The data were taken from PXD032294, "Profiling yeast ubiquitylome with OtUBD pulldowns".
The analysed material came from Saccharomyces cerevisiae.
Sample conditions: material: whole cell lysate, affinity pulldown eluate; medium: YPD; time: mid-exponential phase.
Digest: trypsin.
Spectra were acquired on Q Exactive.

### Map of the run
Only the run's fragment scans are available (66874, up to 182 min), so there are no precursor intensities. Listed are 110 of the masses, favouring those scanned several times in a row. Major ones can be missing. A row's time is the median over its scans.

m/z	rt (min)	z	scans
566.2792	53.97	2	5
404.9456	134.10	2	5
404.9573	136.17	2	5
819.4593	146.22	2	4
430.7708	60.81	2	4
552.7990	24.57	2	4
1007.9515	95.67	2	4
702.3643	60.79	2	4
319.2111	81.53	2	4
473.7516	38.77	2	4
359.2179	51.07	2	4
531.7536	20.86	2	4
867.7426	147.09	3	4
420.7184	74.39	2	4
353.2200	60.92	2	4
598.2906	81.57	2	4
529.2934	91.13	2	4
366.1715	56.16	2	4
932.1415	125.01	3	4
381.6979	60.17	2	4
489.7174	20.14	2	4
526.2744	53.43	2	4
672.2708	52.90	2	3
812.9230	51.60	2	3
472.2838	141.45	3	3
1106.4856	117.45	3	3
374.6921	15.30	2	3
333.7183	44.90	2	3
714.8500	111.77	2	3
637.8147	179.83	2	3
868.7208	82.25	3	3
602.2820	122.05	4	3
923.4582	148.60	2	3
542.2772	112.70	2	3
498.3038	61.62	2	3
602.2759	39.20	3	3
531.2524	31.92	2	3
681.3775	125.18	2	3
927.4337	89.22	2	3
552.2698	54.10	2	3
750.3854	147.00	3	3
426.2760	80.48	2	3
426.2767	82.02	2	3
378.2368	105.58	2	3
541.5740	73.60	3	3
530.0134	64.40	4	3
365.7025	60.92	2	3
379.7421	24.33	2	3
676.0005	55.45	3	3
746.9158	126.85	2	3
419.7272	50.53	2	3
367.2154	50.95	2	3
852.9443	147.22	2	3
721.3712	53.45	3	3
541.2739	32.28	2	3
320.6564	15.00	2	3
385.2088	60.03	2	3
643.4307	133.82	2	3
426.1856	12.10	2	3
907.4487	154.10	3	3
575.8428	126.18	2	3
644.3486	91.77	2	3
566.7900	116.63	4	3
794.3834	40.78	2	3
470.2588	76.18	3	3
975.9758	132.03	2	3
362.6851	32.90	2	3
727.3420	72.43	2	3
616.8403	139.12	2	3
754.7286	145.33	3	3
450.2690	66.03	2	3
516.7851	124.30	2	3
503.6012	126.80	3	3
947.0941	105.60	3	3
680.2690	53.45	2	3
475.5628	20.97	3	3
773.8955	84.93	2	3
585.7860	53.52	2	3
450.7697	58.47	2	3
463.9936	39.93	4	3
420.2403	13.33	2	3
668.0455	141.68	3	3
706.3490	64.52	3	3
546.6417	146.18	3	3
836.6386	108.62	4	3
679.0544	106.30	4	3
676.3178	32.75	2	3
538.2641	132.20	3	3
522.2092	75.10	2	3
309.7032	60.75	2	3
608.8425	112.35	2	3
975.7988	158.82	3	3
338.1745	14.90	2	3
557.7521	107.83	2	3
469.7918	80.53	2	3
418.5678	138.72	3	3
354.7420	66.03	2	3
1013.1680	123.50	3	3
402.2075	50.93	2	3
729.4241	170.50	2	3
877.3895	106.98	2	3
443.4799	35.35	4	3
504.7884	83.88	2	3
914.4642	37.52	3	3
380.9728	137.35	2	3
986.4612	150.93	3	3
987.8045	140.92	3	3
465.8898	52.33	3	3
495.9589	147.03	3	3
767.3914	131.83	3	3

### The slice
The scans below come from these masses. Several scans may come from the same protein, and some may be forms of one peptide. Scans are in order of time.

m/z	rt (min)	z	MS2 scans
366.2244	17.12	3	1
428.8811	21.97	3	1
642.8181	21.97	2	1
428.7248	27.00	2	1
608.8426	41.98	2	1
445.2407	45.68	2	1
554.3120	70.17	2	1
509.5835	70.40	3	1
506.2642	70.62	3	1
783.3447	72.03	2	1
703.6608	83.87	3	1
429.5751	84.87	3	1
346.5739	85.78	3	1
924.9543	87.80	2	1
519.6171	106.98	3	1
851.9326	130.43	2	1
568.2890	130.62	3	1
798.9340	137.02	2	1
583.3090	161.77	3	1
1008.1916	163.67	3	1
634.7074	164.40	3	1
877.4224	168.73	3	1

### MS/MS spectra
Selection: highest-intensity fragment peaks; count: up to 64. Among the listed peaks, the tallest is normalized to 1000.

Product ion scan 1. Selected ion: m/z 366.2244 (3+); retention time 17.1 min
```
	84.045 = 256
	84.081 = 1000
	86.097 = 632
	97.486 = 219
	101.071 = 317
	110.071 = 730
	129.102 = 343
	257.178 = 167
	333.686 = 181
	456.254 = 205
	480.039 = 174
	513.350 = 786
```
Peptide: KQQAQPLRK 90%
From: GDP-mannose transporter 1 (VRG4, P40107)
Ion assignments:
- imm. K-NH3, 84.08
- y4, 513.35
- imm. L/I, 86.10
- y1-H2O, 129.10
- imm. Q, 101.07
- imm. Q-NH3, 84.05
- b4, 456.25
- y4++, 257.18

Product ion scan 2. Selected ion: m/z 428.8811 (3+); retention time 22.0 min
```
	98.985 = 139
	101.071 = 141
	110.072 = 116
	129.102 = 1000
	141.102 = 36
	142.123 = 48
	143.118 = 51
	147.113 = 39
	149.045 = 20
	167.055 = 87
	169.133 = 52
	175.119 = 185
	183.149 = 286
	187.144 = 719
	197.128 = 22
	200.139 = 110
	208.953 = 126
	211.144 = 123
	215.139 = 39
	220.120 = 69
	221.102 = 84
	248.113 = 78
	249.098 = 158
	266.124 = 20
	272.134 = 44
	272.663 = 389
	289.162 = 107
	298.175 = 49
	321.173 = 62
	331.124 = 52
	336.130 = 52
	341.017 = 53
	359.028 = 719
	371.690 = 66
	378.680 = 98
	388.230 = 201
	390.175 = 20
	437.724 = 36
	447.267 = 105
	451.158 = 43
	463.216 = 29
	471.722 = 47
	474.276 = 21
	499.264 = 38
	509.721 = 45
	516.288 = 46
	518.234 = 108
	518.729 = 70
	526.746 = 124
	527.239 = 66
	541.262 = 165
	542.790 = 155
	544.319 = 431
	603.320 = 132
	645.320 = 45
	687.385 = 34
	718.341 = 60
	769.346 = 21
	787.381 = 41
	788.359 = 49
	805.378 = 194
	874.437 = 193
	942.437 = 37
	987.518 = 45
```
Peptide: TIQHSDSQVNR 99%
From: Target of rapamycin complex subunit LST8 (LST8, P41318)
Ion assignments:
- a2, 187.14
- y3, 388.23
- y7, 805.38
- y1, 175.12
- imm. Q, 101.07
- y5, 603.32
- y9-H2O++, 526.75
- imm. H, 110.07
- y2, 289.16
- y9-NH3++, 527.24
- y6, 718.34
- internal DSQ, 331.12
- y7-NH3, 788.36
- y8++, 471.72
- y4, 516.29
- y2-NH3, 272.13
- b2, 215.14
- y4-NH3, 499.26
- y8, 942.44
- b2-H2O, 197.13
- b7, 769.35
Further peaks fit a co-eluting peptide: AKPLSQDPGSKR (3+, m/z 428.57): b2 200.14, y4 447.27, y5 544.32, y8 874.44, y9 987.52

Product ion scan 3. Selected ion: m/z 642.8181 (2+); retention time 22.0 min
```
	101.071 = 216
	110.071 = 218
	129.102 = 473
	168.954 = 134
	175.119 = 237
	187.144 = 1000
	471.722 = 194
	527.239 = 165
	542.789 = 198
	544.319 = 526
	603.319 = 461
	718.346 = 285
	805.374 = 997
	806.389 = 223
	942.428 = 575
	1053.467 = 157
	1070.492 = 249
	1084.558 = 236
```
Same neutral mass as scan 2, at another charge and at about the same time. Recurring here: that scan's y1, y5, y6, y7, y8 and y8++.
Peptide: TIQHSDSQVNR 99%
From: Target of rapamycin complex subunit LST8 (LST8, P41318)
Ion assignments:
- a2, 187.14
- y7, 805.37
- y8, 942.43
- y5, 603.32
- y6, 718.35
- y9, 1070.49
- y1, 175.12
- imm. H, 110.07
- imm. Q, 101.07
- y8++, 471.72
- y9-NH3++, 527.24
- y9-NH3, 1053.47

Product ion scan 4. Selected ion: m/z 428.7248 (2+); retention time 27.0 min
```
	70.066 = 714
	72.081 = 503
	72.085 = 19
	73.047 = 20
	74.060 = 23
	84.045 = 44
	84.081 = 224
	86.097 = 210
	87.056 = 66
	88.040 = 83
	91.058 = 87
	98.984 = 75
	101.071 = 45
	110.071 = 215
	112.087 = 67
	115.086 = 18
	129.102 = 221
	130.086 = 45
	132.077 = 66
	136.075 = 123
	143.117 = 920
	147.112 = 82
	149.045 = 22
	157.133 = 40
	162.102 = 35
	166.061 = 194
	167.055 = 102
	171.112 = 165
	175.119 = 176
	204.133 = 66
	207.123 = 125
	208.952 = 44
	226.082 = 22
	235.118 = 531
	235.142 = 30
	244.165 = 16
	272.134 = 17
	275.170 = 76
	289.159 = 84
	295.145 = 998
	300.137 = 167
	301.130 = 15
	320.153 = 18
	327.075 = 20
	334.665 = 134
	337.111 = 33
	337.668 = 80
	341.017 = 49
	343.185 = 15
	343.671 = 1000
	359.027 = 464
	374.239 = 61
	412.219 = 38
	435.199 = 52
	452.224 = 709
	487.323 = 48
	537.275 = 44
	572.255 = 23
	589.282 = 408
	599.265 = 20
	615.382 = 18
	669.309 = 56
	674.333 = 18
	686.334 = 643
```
Peptide: AVPHYNR 99%
From: Large ribosomal subunit protein uL23 (RPL25, P04456)
Ion assignments:
- y5++, 343.67
- y4++, 295.15
- a2, 143.12
- imm. P, 70.07
- y3, 452.22
- y5, 686.33
- internal PH, 235.12
- imm. V, 72.08
- y4, 589.28
- imm. H, 110.07
- y1, 175.12
- b2, 171.11
- internal PH-CO, 207.12
- imm. Y, 136.08
- y2, 289.16
- imm. R-NH3, 112.09
- imm. N, 87.06
- y5-NH3, 669.31
- y3-NH3, 435.20
- y4-NH3, 572.26
- y2-NH3, 272.13
- internal HY, 301.13

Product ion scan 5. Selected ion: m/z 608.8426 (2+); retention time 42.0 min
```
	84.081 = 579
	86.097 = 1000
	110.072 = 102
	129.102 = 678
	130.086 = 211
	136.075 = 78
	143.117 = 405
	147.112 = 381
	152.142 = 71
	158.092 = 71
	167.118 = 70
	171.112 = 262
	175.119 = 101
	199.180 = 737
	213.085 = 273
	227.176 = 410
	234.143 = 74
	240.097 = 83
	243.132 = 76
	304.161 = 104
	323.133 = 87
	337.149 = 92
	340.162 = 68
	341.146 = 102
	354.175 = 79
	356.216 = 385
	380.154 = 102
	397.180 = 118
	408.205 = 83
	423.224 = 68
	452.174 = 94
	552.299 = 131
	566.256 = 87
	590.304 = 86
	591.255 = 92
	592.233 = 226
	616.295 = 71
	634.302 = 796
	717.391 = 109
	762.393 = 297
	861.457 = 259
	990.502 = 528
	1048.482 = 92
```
Peptide: ILEVKPESSSK 99%
From: Ubiquitin fusion degradation protein 1 (UFD1, P53044)
Ion assignments:
- imm. L/I, 86.10
- y6, 634.30
- a2, 199.18
- y1-H2O, 129.10
- imm. K-NH3, 84.08
- y9, 990.50
- b2, 227.18
- b3, 356.22
- y1, 147.11
- y7, 762.39
- y8, 861.46
- y1-NH3, 130.09
- y10++, 552.30
- y4, 408.21
- internal LE, 243.13
- y2, 234.14
- y6-H2O, 616.30

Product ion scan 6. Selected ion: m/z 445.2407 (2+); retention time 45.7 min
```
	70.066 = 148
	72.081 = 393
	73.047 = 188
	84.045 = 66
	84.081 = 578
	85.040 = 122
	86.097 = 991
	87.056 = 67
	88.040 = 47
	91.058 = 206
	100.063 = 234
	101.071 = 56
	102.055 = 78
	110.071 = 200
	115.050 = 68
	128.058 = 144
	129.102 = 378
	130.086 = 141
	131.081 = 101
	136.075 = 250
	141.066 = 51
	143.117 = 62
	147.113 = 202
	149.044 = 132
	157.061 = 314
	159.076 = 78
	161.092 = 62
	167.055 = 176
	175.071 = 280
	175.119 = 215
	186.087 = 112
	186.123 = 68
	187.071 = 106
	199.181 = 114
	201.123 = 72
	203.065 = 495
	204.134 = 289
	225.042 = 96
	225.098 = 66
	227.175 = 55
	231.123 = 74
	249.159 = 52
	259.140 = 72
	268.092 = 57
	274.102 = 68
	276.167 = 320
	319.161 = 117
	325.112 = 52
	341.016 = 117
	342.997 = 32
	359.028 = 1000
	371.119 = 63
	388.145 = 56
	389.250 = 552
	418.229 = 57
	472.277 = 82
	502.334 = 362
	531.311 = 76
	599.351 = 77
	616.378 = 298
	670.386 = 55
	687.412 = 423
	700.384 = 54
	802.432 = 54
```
Peptide: SDANLITR 99%
From: Homoserine kinase (THR1, P17423)
Ion assignments:
- imm. L/I, 86.10
- y3, 389.25
- b2, 203.07
- y6, 687.41
- y4, 502.33
- y2, 276.17
- y5, 616.38
- a2, 175.07
- y1, 175.12
- y5-NH3, 599.35
- y2-NH3, 259.14
- b3, 274.10
- imm. N, 87.06
- b4-NH3, 371.12
- b4, 388.15
- y6-NH3, 670.39
- y7, 802.43
- imm. D, 88.04

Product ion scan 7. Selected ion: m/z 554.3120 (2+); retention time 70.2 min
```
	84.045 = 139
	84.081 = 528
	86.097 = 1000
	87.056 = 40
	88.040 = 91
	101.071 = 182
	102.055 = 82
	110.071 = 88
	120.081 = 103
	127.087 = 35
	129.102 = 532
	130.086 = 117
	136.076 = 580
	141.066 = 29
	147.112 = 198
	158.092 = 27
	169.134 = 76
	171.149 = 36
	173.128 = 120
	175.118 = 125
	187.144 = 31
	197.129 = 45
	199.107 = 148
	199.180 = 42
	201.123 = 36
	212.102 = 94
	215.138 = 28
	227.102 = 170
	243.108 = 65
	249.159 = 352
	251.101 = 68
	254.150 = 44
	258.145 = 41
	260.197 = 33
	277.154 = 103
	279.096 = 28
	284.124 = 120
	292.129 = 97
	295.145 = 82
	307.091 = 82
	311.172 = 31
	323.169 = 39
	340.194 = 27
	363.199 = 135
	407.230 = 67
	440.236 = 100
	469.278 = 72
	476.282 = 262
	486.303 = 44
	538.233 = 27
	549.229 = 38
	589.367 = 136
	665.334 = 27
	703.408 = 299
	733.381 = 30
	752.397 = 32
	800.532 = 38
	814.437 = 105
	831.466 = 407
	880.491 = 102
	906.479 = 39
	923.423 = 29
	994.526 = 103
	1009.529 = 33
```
Peptide: IYQNIITSR 99%
From: Ribosome assembly protein 1 (RIA1, P53893)
Ion assignments:
- imm. L/I, 86.10
- imm. Y, 136.08
- y7, 831.47
- a2, 249.16
- y6, 703.41
- y4, 476.28
- imm. Q, 101.07
- imm. Q-NH3, 84.05
- y5, 589.37
- y3, 363.20
- y1, 175.12
- y7-NH3, 814.44
- y8, 994.53
- b2, 277.15
- internal YQ, 292.13
- internal QNII, 469.28
- y7-H2O++, 407.23
- internal QN, 243.11
- internal IT-H2O, 197.13
- imm. N, 87.06
- internal IT-CO, 187.14
- internal IT, 215.14
- y1-NH3, 158.09

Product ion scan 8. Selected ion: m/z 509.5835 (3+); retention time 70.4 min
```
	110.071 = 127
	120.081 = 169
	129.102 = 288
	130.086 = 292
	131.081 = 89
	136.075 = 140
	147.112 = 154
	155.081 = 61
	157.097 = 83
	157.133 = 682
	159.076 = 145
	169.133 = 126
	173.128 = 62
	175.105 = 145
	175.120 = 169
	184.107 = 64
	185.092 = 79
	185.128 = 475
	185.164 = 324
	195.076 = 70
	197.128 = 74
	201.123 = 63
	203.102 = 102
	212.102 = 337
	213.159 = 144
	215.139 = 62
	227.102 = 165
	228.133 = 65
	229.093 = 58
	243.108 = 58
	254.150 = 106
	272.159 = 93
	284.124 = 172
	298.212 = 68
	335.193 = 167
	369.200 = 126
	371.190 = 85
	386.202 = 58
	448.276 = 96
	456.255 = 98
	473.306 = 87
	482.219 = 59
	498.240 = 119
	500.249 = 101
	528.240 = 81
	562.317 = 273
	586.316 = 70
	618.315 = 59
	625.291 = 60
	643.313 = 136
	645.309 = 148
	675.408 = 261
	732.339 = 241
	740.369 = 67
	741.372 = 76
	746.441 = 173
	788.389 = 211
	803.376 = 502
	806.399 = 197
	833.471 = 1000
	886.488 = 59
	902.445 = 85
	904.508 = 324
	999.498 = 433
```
Peptide: TTNPNPVASFEGHR 99%
From: Target of rapamycin complex subunit LST8 (LST8, P41318)
Ion assignments:
- y7, 803.38
- y9, 999.50
- y6, 732.34
- y1, 175.12
- imm. F, 120.08
- y5, 645.31
- a2, 175.11
- imm. H, 110.07
- y3, 369.20
- y4, 498.24
- b2, 203.10
- y9++, 500.25
- y8, 902.45
- b5, 528.24
- b2-H2O, 185.09
- b6, 625.29

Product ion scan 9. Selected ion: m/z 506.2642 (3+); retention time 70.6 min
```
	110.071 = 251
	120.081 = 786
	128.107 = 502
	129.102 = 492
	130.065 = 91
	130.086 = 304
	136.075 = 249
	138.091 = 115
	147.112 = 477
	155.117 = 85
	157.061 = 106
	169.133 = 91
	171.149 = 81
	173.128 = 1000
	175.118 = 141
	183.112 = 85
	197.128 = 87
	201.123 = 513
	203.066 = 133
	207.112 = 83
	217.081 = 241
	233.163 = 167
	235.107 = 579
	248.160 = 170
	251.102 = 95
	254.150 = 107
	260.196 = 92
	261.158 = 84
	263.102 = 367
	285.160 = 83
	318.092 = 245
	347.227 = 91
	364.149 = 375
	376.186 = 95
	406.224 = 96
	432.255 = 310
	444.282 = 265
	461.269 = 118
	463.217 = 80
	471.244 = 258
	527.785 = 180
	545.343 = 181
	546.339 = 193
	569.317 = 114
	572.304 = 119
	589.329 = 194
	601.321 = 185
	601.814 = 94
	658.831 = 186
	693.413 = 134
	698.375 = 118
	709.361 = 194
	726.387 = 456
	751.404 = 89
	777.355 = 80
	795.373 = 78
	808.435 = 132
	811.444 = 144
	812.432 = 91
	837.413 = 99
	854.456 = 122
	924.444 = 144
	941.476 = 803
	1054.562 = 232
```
Peptide: VTDFLSQHQNSIK 99%
From: Ribosome assembly protein 1 (RIA1, P53893)
Ion assignments:
- a2, 173.13
- y8, 941.48
- imm. F, 120.08
- internal DF-CO, 235.11
- b2, 201.12
- y1-H2O, 129.10
- y1, 147.11
- y6, 726.39
- internal TDF, 364.15
- internal DF, 263.10
- y1-NH3, 130.09
- y8++, 471.24
- imm. H, 110.07
- internal TD, 217.08
- y9, 1054.56
- y5, 589.33
- y12++, 709.36
- y11++, 658.83
- y10++, 601.32
- y9++, 527.79
- internal FL-CO, 233.16
- y8-NH3, 924.44
- y5-NH3, 572.30
- y4, 461.27
- y7-NH3, 837.41
- internal DFL, 376.19
- y2, 260.20
- y3, 347.23
- b2-H2O, 183.11
- internal FL, 261.16
- b4, 463.22

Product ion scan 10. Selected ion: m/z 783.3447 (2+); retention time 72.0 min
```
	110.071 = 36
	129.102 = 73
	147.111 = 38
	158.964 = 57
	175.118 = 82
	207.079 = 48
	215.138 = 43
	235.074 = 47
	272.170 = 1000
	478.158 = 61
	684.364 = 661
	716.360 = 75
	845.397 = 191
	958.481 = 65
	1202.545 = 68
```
Peptide: M[+15.9949]SQDEIESIEDPR via the M+1 peak 99%
From: Ribosome assembly protein 1 (RIA1, P53893)
Ion assignments:
- y2, 272.17
- y7, 845.40
- y1, 175.12
- y6, 716.36
- y10, 1202.55
- y8, 958.48
- b4, 478.16
- a2, 207.08
- b2, 235.07

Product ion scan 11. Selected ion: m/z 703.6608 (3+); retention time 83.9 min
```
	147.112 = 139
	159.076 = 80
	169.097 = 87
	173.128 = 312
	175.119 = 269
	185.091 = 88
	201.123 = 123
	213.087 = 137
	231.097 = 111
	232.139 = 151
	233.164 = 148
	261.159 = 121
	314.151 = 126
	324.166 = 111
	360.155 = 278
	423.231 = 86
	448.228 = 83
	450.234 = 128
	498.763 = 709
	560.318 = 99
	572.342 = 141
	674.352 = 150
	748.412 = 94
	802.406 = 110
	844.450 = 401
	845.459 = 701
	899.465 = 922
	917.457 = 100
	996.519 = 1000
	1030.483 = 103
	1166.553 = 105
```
Peptide: ETFLSASDM[+15.9949]NPPQNSQLGR via the M+1 peak 85%; alternatively ETFLSASDM[+15.9949]N[+0.9840]PPQNSQLGR 5%
From: Ribosome assembly protein 1 (RIA1, P53893)
Ion assignments (top candidate):
- y9, 996.52
- y8, 899.47
- y9++, 498.76
- internal LS-CO, 173.13
- b3-H2O, 360.16
- y1, 175.12
- y2, 232.14
- y6, 674.35
- internal FL-CO, 233.16
- b2-H2O, 213.09
- y8++, 450.23
- internal LS, 201.12
- internal FL, 261.16
- b2, 231.10
- y7, 802.41
- y5, 560.32
- internal SA, 159.08

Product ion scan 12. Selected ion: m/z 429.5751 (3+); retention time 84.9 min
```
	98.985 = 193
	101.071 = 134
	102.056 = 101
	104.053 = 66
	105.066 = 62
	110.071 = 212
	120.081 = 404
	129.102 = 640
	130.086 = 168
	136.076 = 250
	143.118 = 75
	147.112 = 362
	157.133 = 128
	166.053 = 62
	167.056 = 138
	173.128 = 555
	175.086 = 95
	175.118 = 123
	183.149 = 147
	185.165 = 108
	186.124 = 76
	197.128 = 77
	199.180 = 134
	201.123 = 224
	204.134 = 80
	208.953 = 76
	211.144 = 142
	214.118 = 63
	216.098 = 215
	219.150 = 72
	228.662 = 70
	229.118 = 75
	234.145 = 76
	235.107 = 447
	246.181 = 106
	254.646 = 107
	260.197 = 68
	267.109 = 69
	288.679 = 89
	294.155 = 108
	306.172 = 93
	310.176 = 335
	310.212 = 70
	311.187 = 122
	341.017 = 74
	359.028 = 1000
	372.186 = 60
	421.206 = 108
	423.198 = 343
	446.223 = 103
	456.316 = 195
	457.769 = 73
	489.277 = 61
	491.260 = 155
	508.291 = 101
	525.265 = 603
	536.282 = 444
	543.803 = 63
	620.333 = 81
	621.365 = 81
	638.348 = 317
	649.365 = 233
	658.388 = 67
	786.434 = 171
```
Peptide: GVHELLLSQYK 99%
From: Ribosome assembly protein 1 (RIA1, P53893)
Ion assignments:
- a2, 129.10
- y4, 525.27
- b5, 536.28
- y1, 147.11
- b4, 423.20
- y2, 310.18
- y5, 638.35
- imm. Y, 136.08
- b6, 649.37
- imm. H, 110.07
- y1-NH3, 130.09
- imm. Q, 101.07
- y3-NH3, 421.21
- b3, 294.16
- imm. E, 102.06
- y5-H2O, 620.33
- b9++, 489.28

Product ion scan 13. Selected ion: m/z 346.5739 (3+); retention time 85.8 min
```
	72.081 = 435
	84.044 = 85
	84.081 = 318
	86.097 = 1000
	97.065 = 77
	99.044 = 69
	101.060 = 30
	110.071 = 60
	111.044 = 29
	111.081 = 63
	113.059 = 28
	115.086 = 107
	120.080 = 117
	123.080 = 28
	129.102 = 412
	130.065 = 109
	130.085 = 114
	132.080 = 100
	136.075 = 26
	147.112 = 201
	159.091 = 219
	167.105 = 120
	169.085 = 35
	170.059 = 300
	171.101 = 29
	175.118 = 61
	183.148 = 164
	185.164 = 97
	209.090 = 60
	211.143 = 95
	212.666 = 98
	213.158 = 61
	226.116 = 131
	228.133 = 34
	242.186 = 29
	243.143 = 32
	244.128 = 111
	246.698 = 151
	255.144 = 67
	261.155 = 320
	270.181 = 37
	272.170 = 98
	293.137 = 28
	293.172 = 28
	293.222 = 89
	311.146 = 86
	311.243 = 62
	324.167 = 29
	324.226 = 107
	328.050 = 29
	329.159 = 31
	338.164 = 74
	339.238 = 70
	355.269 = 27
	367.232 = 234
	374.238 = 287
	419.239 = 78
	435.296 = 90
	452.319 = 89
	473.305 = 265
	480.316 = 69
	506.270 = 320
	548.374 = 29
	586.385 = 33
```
Peptide: LKPILVLNK 99%
From: Ribosome assembly protein 1 (RIA1, P53893)
Ion assignments:
- imm. L/I, 86.10
- imm. V, 72.08
- y1-H2O, 129.10
- y2, 261.16
- imm. K-NH3, 84.08
- y3, 374.24
- y4, 473.31
- y1, 147.11
- internal PI-CO, 183.15
- y1-NH3, 130.09
- y2-NH3, 244.13
- b6-NH3++, 324.23
- internal LV-CO, 185.16
- internal PI, 211.14
- b4-NH3, 435.30
- b4, 452.32
- b3, 339.24
- a3, 311.24
- internal LV, 213.16
- internal LN, 228.13
- y5, 586.39
- y2-H2O, 243.14
- b2, 242.19
- b5-NH3, 548.37

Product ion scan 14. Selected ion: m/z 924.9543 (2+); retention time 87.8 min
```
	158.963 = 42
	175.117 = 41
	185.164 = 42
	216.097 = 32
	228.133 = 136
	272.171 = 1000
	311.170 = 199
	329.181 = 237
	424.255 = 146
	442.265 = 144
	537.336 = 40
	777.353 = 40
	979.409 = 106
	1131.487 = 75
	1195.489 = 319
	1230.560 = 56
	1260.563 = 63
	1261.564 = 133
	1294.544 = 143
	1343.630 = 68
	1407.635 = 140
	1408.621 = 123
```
Peptide: LNTILVSESDTAAM[+15.9949]DPR 99%
From: Ribosome assembly protein 1 (RIA1, P53893)
Ion assignments:
- y2, 272.17
- y11, 1195.49
- b3, 329.18
- b3-H2O, 311.17
- b4-H2O, 424.26
- b4, 442.27
- y12, 1294.54
- y13, 1407.64
- b2, 228.13
- y9, 979.41
- y11-CH4SO, 1131.49
- y13-CH4SO, 1343.63
- y12-CH4SO, 1230.56
- y1, 175.12
- y7, 777.35
- b5-H2O, 537.34
- internal NT, 216.10

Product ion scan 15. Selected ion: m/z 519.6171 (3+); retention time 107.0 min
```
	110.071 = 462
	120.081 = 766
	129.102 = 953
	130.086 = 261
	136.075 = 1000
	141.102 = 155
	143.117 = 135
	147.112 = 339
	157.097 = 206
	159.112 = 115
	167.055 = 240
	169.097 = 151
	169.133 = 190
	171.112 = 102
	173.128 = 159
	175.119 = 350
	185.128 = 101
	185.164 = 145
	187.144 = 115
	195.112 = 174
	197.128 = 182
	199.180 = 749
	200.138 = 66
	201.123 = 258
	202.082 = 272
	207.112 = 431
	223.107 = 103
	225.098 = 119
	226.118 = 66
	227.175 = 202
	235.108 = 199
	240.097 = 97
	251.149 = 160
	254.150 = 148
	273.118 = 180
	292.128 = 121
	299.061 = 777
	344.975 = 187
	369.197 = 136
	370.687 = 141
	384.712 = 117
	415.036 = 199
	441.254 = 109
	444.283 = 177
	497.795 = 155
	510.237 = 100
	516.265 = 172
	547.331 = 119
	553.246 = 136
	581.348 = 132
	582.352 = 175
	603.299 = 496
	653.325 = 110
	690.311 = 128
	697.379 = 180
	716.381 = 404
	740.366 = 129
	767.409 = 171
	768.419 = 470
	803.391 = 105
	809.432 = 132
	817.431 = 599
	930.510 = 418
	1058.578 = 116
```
Peptide: no confident match
Some peaks fit a peptide that may have been co-isolated: ILSNAQLTLSFGHR (3+, m/z 519.62): y1 175.12, b2 227.18, y3 369.20, y4 516.27, y5 603.30, y6 716.38, y7 817.43, y8 930.51, y9 1058.58

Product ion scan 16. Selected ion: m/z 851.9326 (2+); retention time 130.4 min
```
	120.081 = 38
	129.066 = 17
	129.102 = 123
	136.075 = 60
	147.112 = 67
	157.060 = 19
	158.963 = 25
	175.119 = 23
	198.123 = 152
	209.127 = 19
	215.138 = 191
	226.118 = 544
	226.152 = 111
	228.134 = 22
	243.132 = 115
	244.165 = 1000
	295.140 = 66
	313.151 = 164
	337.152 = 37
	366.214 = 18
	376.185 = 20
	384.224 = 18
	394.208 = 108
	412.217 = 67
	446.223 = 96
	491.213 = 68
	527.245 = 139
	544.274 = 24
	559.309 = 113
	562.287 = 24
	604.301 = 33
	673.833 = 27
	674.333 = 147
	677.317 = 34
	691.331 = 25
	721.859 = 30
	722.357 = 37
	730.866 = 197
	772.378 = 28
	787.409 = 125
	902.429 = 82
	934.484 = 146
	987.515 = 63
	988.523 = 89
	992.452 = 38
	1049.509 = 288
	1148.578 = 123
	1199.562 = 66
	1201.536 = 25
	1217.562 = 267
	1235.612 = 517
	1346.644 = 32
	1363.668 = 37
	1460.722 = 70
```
Peptide: LEPQSVDFLDISDPK 99%
From: Ubiquitin fusion degradation protein 1 (UFD1, P53044)
Ion assignments:
- y2, 244.17
- internal PQ, 226.12
- y11, 1235.61
- y9, 1049.51
- y13++, 730.87
- a2, 215.14
- internal PQS, 313.15
- internal PQ-CO, 198.12
- y6, 674.33
- y8, 934.48
- internal PQSVD, 527.25
- y7, 787.41
- y10, 1148.58
- y1-H2O, 129.10
- b2, 243.13
- y5, 559.31
- y2-H2O, 226.15
- y7++, 394.21
- y4, 446.22
- y13, 1460.72
- internal DFLD, 491.21
- y1, 147.11
- internal PQSV, 412.22
- internal PQS-H2O, 295.14
- imm. F, 120.08
- y12, 1363.67
- y13-NH3++, 722.36
- y12-NH3, 1346.64
- y13-H2O++, 721.86
- internal DFL, 376.19

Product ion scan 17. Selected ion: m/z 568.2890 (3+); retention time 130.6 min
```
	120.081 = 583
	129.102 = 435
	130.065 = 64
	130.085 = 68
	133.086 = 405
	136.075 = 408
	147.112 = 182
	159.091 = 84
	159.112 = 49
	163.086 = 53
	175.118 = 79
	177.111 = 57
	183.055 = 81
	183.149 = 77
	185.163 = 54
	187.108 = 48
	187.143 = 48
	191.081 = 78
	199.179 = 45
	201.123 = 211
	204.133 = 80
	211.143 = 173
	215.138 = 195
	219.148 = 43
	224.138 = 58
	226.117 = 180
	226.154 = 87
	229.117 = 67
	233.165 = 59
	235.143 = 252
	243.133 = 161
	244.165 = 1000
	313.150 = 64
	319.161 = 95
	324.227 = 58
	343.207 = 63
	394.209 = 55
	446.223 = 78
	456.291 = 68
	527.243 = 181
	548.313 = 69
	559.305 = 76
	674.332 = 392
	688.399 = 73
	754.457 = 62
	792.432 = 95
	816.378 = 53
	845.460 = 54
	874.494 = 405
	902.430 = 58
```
Same neutral mass as scan 16, at another charge and at about the same time. The peaks in common include that scan's b2, y1, y2, y4, y5, y6 and y7++.
Peptide: LEPQSVDFLDISDPK 99%
From: Ubiquitin fusion degradation protein 1 (UFD1, P53044)
Ion assignments:
- y2, 244.17
- imm. F, 120.08
- y1-H2O, 129.10
- y6, 674.33
- a2, 215.14
- y1, 147.11
- internal PQSVD, 527.24
- b2, 243.13
- y2-H2O, 226.15
- y4, 446.22
- y5, 559.31
- y1-NH3, 130.09
- internal PQS, 313.15
- y7++, 394.21

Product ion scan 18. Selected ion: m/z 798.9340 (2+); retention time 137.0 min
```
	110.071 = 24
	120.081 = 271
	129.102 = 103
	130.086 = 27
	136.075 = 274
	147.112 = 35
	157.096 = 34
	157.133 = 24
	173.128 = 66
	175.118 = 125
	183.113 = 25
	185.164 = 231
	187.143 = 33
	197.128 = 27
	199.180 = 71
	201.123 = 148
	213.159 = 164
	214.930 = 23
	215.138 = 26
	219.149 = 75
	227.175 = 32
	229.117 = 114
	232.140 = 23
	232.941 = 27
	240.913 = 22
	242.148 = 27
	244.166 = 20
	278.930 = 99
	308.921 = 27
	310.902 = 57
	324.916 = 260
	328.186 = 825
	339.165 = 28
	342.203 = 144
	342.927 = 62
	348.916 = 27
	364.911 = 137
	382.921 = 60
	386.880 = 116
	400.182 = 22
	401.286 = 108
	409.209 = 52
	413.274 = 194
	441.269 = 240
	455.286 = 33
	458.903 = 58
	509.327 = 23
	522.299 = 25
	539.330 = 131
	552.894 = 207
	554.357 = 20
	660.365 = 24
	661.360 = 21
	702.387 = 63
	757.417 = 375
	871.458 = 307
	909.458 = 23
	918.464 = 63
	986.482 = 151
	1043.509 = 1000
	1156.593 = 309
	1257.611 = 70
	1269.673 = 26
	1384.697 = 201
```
Peptide: LVDLIGDNPGSDLLR 99%
From: Vacuolar protein-sorting-associated protein 36 (VPS36, Q06696)
Ion assignments:
- y10, 1043.51
- b3, 328.19
- y7, 757.42
- y11, 1156.59
- y8, 871.46
- b4, 441.27
- a2, 185.16
- y13, 1384.70
- a4, 413.27
- b2, 213.16
- y9, 986.48
- internal DL-CO, 201.12
- internal DLI, 342.20
- y1, 175.12
- internal DL, 229.12
- y3, 401.29
- internal LI-CO, 199.18
- internal LI, 227.18
- y12, 1269.67
- y6, 660.37
- internal IGDN, 400.18
- b5, 554.36

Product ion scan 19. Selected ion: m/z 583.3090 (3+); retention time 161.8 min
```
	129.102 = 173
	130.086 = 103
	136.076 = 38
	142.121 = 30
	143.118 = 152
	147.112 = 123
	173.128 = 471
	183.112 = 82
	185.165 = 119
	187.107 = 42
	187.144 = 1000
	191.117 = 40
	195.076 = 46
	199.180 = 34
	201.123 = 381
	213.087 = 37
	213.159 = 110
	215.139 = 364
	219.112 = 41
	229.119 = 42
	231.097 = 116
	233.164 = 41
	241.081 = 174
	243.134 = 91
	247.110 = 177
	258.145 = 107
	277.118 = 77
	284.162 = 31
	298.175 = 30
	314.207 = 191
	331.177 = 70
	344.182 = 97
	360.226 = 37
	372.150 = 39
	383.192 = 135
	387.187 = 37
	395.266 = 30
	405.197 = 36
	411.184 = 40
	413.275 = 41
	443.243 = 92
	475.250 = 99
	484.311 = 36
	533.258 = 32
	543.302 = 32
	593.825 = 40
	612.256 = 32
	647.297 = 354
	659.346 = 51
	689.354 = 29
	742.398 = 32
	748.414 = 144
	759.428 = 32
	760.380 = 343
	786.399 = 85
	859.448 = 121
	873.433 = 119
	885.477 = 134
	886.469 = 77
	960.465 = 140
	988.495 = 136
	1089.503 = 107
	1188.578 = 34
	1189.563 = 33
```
Peptide: SLLVAFEEVINQEEK 99%
From: Ribosome assembly protein 1 (RIA1, P53893)
Ion assignments:
- a2, 173.13
- b2, 201.12
- y5, 647.30
- y6, 760.38
- b3, 314.21
- y1-H2O, 129.10
- y8, 988.50
- y1, 147.11
- y7, 859.45
- y2-H2O, 258.15
- y1-NH3, 130.09
- b2-H2O, 183.11
- b4, 413.28
- internal NQE, 372.15
- y3-H2O, 387.19
- b5, 484.31
- y3, 405.20
- y4, 533.26
- b4-H2O, 395.27

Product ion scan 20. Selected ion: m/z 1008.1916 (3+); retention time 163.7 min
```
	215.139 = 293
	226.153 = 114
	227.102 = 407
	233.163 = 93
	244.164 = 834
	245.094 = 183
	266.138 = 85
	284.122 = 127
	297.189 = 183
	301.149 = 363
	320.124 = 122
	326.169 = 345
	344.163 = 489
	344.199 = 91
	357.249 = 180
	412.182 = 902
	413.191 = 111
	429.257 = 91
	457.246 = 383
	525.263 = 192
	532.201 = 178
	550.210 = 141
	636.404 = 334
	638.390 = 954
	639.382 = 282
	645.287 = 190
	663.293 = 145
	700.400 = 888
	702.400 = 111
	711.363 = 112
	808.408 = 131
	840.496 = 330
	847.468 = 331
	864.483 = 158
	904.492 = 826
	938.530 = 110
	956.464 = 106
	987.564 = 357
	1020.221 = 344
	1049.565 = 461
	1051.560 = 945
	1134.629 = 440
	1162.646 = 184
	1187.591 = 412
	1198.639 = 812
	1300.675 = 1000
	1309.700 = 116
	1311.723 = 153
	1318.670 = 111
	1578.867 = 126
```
Peptide: ITFDGEPAKLDLPEGQLFFGFPM[+15.9949]VLPK 90%
From: Ubiquitin fusion degradation protein 1 (UFD1, P53044)
Ion assignments:
- b12, 1300.68
- y9, 1051.56
- internal PEGQ, 412.18
- y6, 700.40
- y2, 244.16
- y8, 904.49
- y10, 1198.64
- internal PM[+15.9949]V, 344.16
- y10-CH4SO, 1134.63
- b11, 1187.59
- internal EP, 227.10
- internal PM[+15.9949]VL, 457.25
- y9-CH4SO, 987.56
- internal DLP, 326.17
- y6-CH4SO, 636.40
- y7, 847.47
- y8-CH4SO, 840.50
- b2, 215.14
- internal PEGQL, 525.26
- b6-H2O, 645.29
- internal PAK, 297.19
- internal PM[+15.9949], 245.09
- y3, 357.25
- y11, 1311.72
- b6, 663.29
- internal GEP, 284.12
- internal FDG, 320.12
- y2-H2O, 226.15
- b3-H2O, 344.20

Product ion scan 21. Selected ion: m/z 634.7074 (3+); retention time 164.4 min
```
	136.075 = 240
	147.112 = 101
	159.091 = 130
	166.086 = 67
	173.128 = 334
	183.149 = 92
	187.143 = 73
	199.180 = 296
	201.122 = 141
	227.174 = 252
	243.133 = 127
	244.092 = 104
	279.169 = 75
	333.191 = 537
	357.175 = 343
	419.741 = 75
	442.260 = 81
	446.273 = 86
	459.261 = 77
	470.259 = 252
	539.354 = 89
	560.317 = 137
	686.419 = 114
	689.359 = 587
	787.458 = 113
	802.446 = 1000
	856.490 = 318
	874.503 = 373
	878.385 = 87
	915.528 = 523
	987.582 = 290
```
Peptide: SLKPLFTSLILENIWK 99%
From: Ribosome assembly protein 1 (RIA1, P53893)
Ion assignments:
- y6, 802.45
- y5, 689.36
- y2, 333.19
- y7, 915.53
- b8, 874.50
- internal LEN, 357.18
- a2, 173.13
- b8-H2O, 856.49
- internal LI-CO, 199.18
- b9, 987.58
- internal LI, 227.17
- internal ILEN, 470.26
- b2, 201.12
- y4, 560.32
- imm. W, 159.09
- internal LE, 243.13
- b6, 686.42
- b7, 787.46
- internal EN, 244.09
- y1, 147.11
- b5, 539.35
- y3, 446.27
- internal PLFT, 459.26

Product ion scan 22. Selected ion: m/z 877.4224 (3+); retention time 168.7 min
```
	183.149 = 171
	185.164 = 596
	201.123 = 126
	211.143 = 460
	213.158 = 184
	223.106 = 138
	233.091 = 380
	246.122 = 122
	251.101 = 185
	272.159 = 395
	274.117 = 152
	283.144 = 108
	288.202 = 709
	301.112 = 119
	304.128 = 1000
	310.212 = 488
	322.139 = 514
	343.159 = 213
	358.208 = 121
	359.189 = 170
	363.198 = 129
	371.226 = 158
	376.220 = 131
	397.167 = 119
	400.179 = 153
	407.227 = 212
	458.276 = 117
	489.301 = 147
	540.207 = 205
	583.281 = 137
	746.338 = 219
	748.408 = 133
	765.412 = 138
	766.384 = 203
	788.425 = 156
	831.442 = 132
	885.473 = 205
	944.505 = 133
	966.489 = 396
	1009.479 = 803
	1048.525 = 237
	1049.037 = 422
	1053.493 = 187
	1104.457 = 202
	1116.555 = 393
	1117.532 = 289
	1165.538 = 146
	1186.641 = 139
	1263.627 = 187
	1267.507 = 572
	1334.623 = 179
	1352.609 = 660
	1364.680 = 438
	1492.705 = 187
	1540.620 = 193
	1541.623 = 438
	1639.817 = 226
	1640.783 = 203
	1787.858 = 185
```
Peptide: YFNDLLGDNLIDDIDEFELQTK 90%
From: Protein IVY1 (IVY1, Q04934)
Ion assignments:
- y8, 1009.48
- y11, 1352.61
- b4, 540.21
- b6, 766.38
- y11-H2O, 1334.62
- y3-NH3, 359.19
- y4, 489.30
- b10, 1165.54
- y6, 765.41
- y3, 376.22
- y3-H2O, 358.21
- a2, 283.14

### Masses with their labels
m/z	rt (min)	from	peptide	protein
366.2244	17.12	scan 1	KQQAQPLRK	VRG4
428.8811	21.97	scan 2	TIQHSDSQVNR	LST8
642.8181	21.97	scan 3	TIQHSDSQVNR	LST8
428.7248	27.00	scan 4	AVPHYNR	RPL25
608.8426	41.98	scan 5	ILEVKPESSSK	UFD1
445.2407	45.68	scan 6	SDANLITR	THR1
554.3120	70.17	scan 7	IYQNIITSR	RIA1
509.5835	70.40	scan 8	TTNPNPVASFEGHR	LST8
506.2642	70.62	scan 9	VTDFLSQHQNSIK	RIA1
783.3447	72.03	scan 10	M[+15.9949]SQDEIESIEDPR via the M+1 peak	RIA1
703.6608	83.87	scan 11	ETFLSASDM[+15.9949]NPPQNSQLGR via the M+1 peak	RIA1
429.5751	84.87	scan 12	GVHELLLSQYK	RIA1
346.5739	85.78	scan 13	LKPILVLNK	RIA1
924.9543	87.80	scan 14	LNTILVSESDTAAM[+15.9949]DPR	RIA1
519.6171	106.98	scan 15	not assigned	-
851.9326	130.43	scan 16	LEPQSVDFLDISDPK	UFD1
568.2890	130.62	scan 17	LEPQSVDFLDISDPK	UFD1
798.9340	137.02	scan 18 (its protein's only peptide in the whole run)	LVDLIGDNPGSDLLR	VPS36 (rests on one peptide)
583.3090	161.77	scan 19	SLLVAFEEVINQEEK	RIA1
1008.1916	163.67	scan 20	ITFDGEPAKLDLPEGQLFFGFPM[+15.9949]VLPK	UFD1
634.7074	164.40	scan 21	SLKPLFTSLILENIWK	RIA1
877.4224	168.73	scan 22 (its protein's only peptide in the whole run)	YFNDLLGDNLIDDIDEFELQTK	IVY1 (rests on one peptide)

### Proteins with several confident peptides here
- Scans 2, 3 and 8: 2 peptides of Target of rapamycin complex subunit LST8 (LST8, P41318). These scans cover residues 27-37 and 62-75 of its 303 residues.
- Scans 5, 16, 17 and 20: 3 peptides of Ubiquitin fusion degradation protein 1 (UFD1, P53044). These scans cover residues 127-141, 173-183 and 283-309 of its 361 residues.
- Scans 7, 9, 10, 11, 12, 13, 14, 19 and 21: 9 peptides of Ribosome assembly protein 1 (RIA1, P53893). These scans cover residues 149-157, 289-313, 376-392, 755-784, 796-808, 834-848 and 928-940 of its 1110 residues.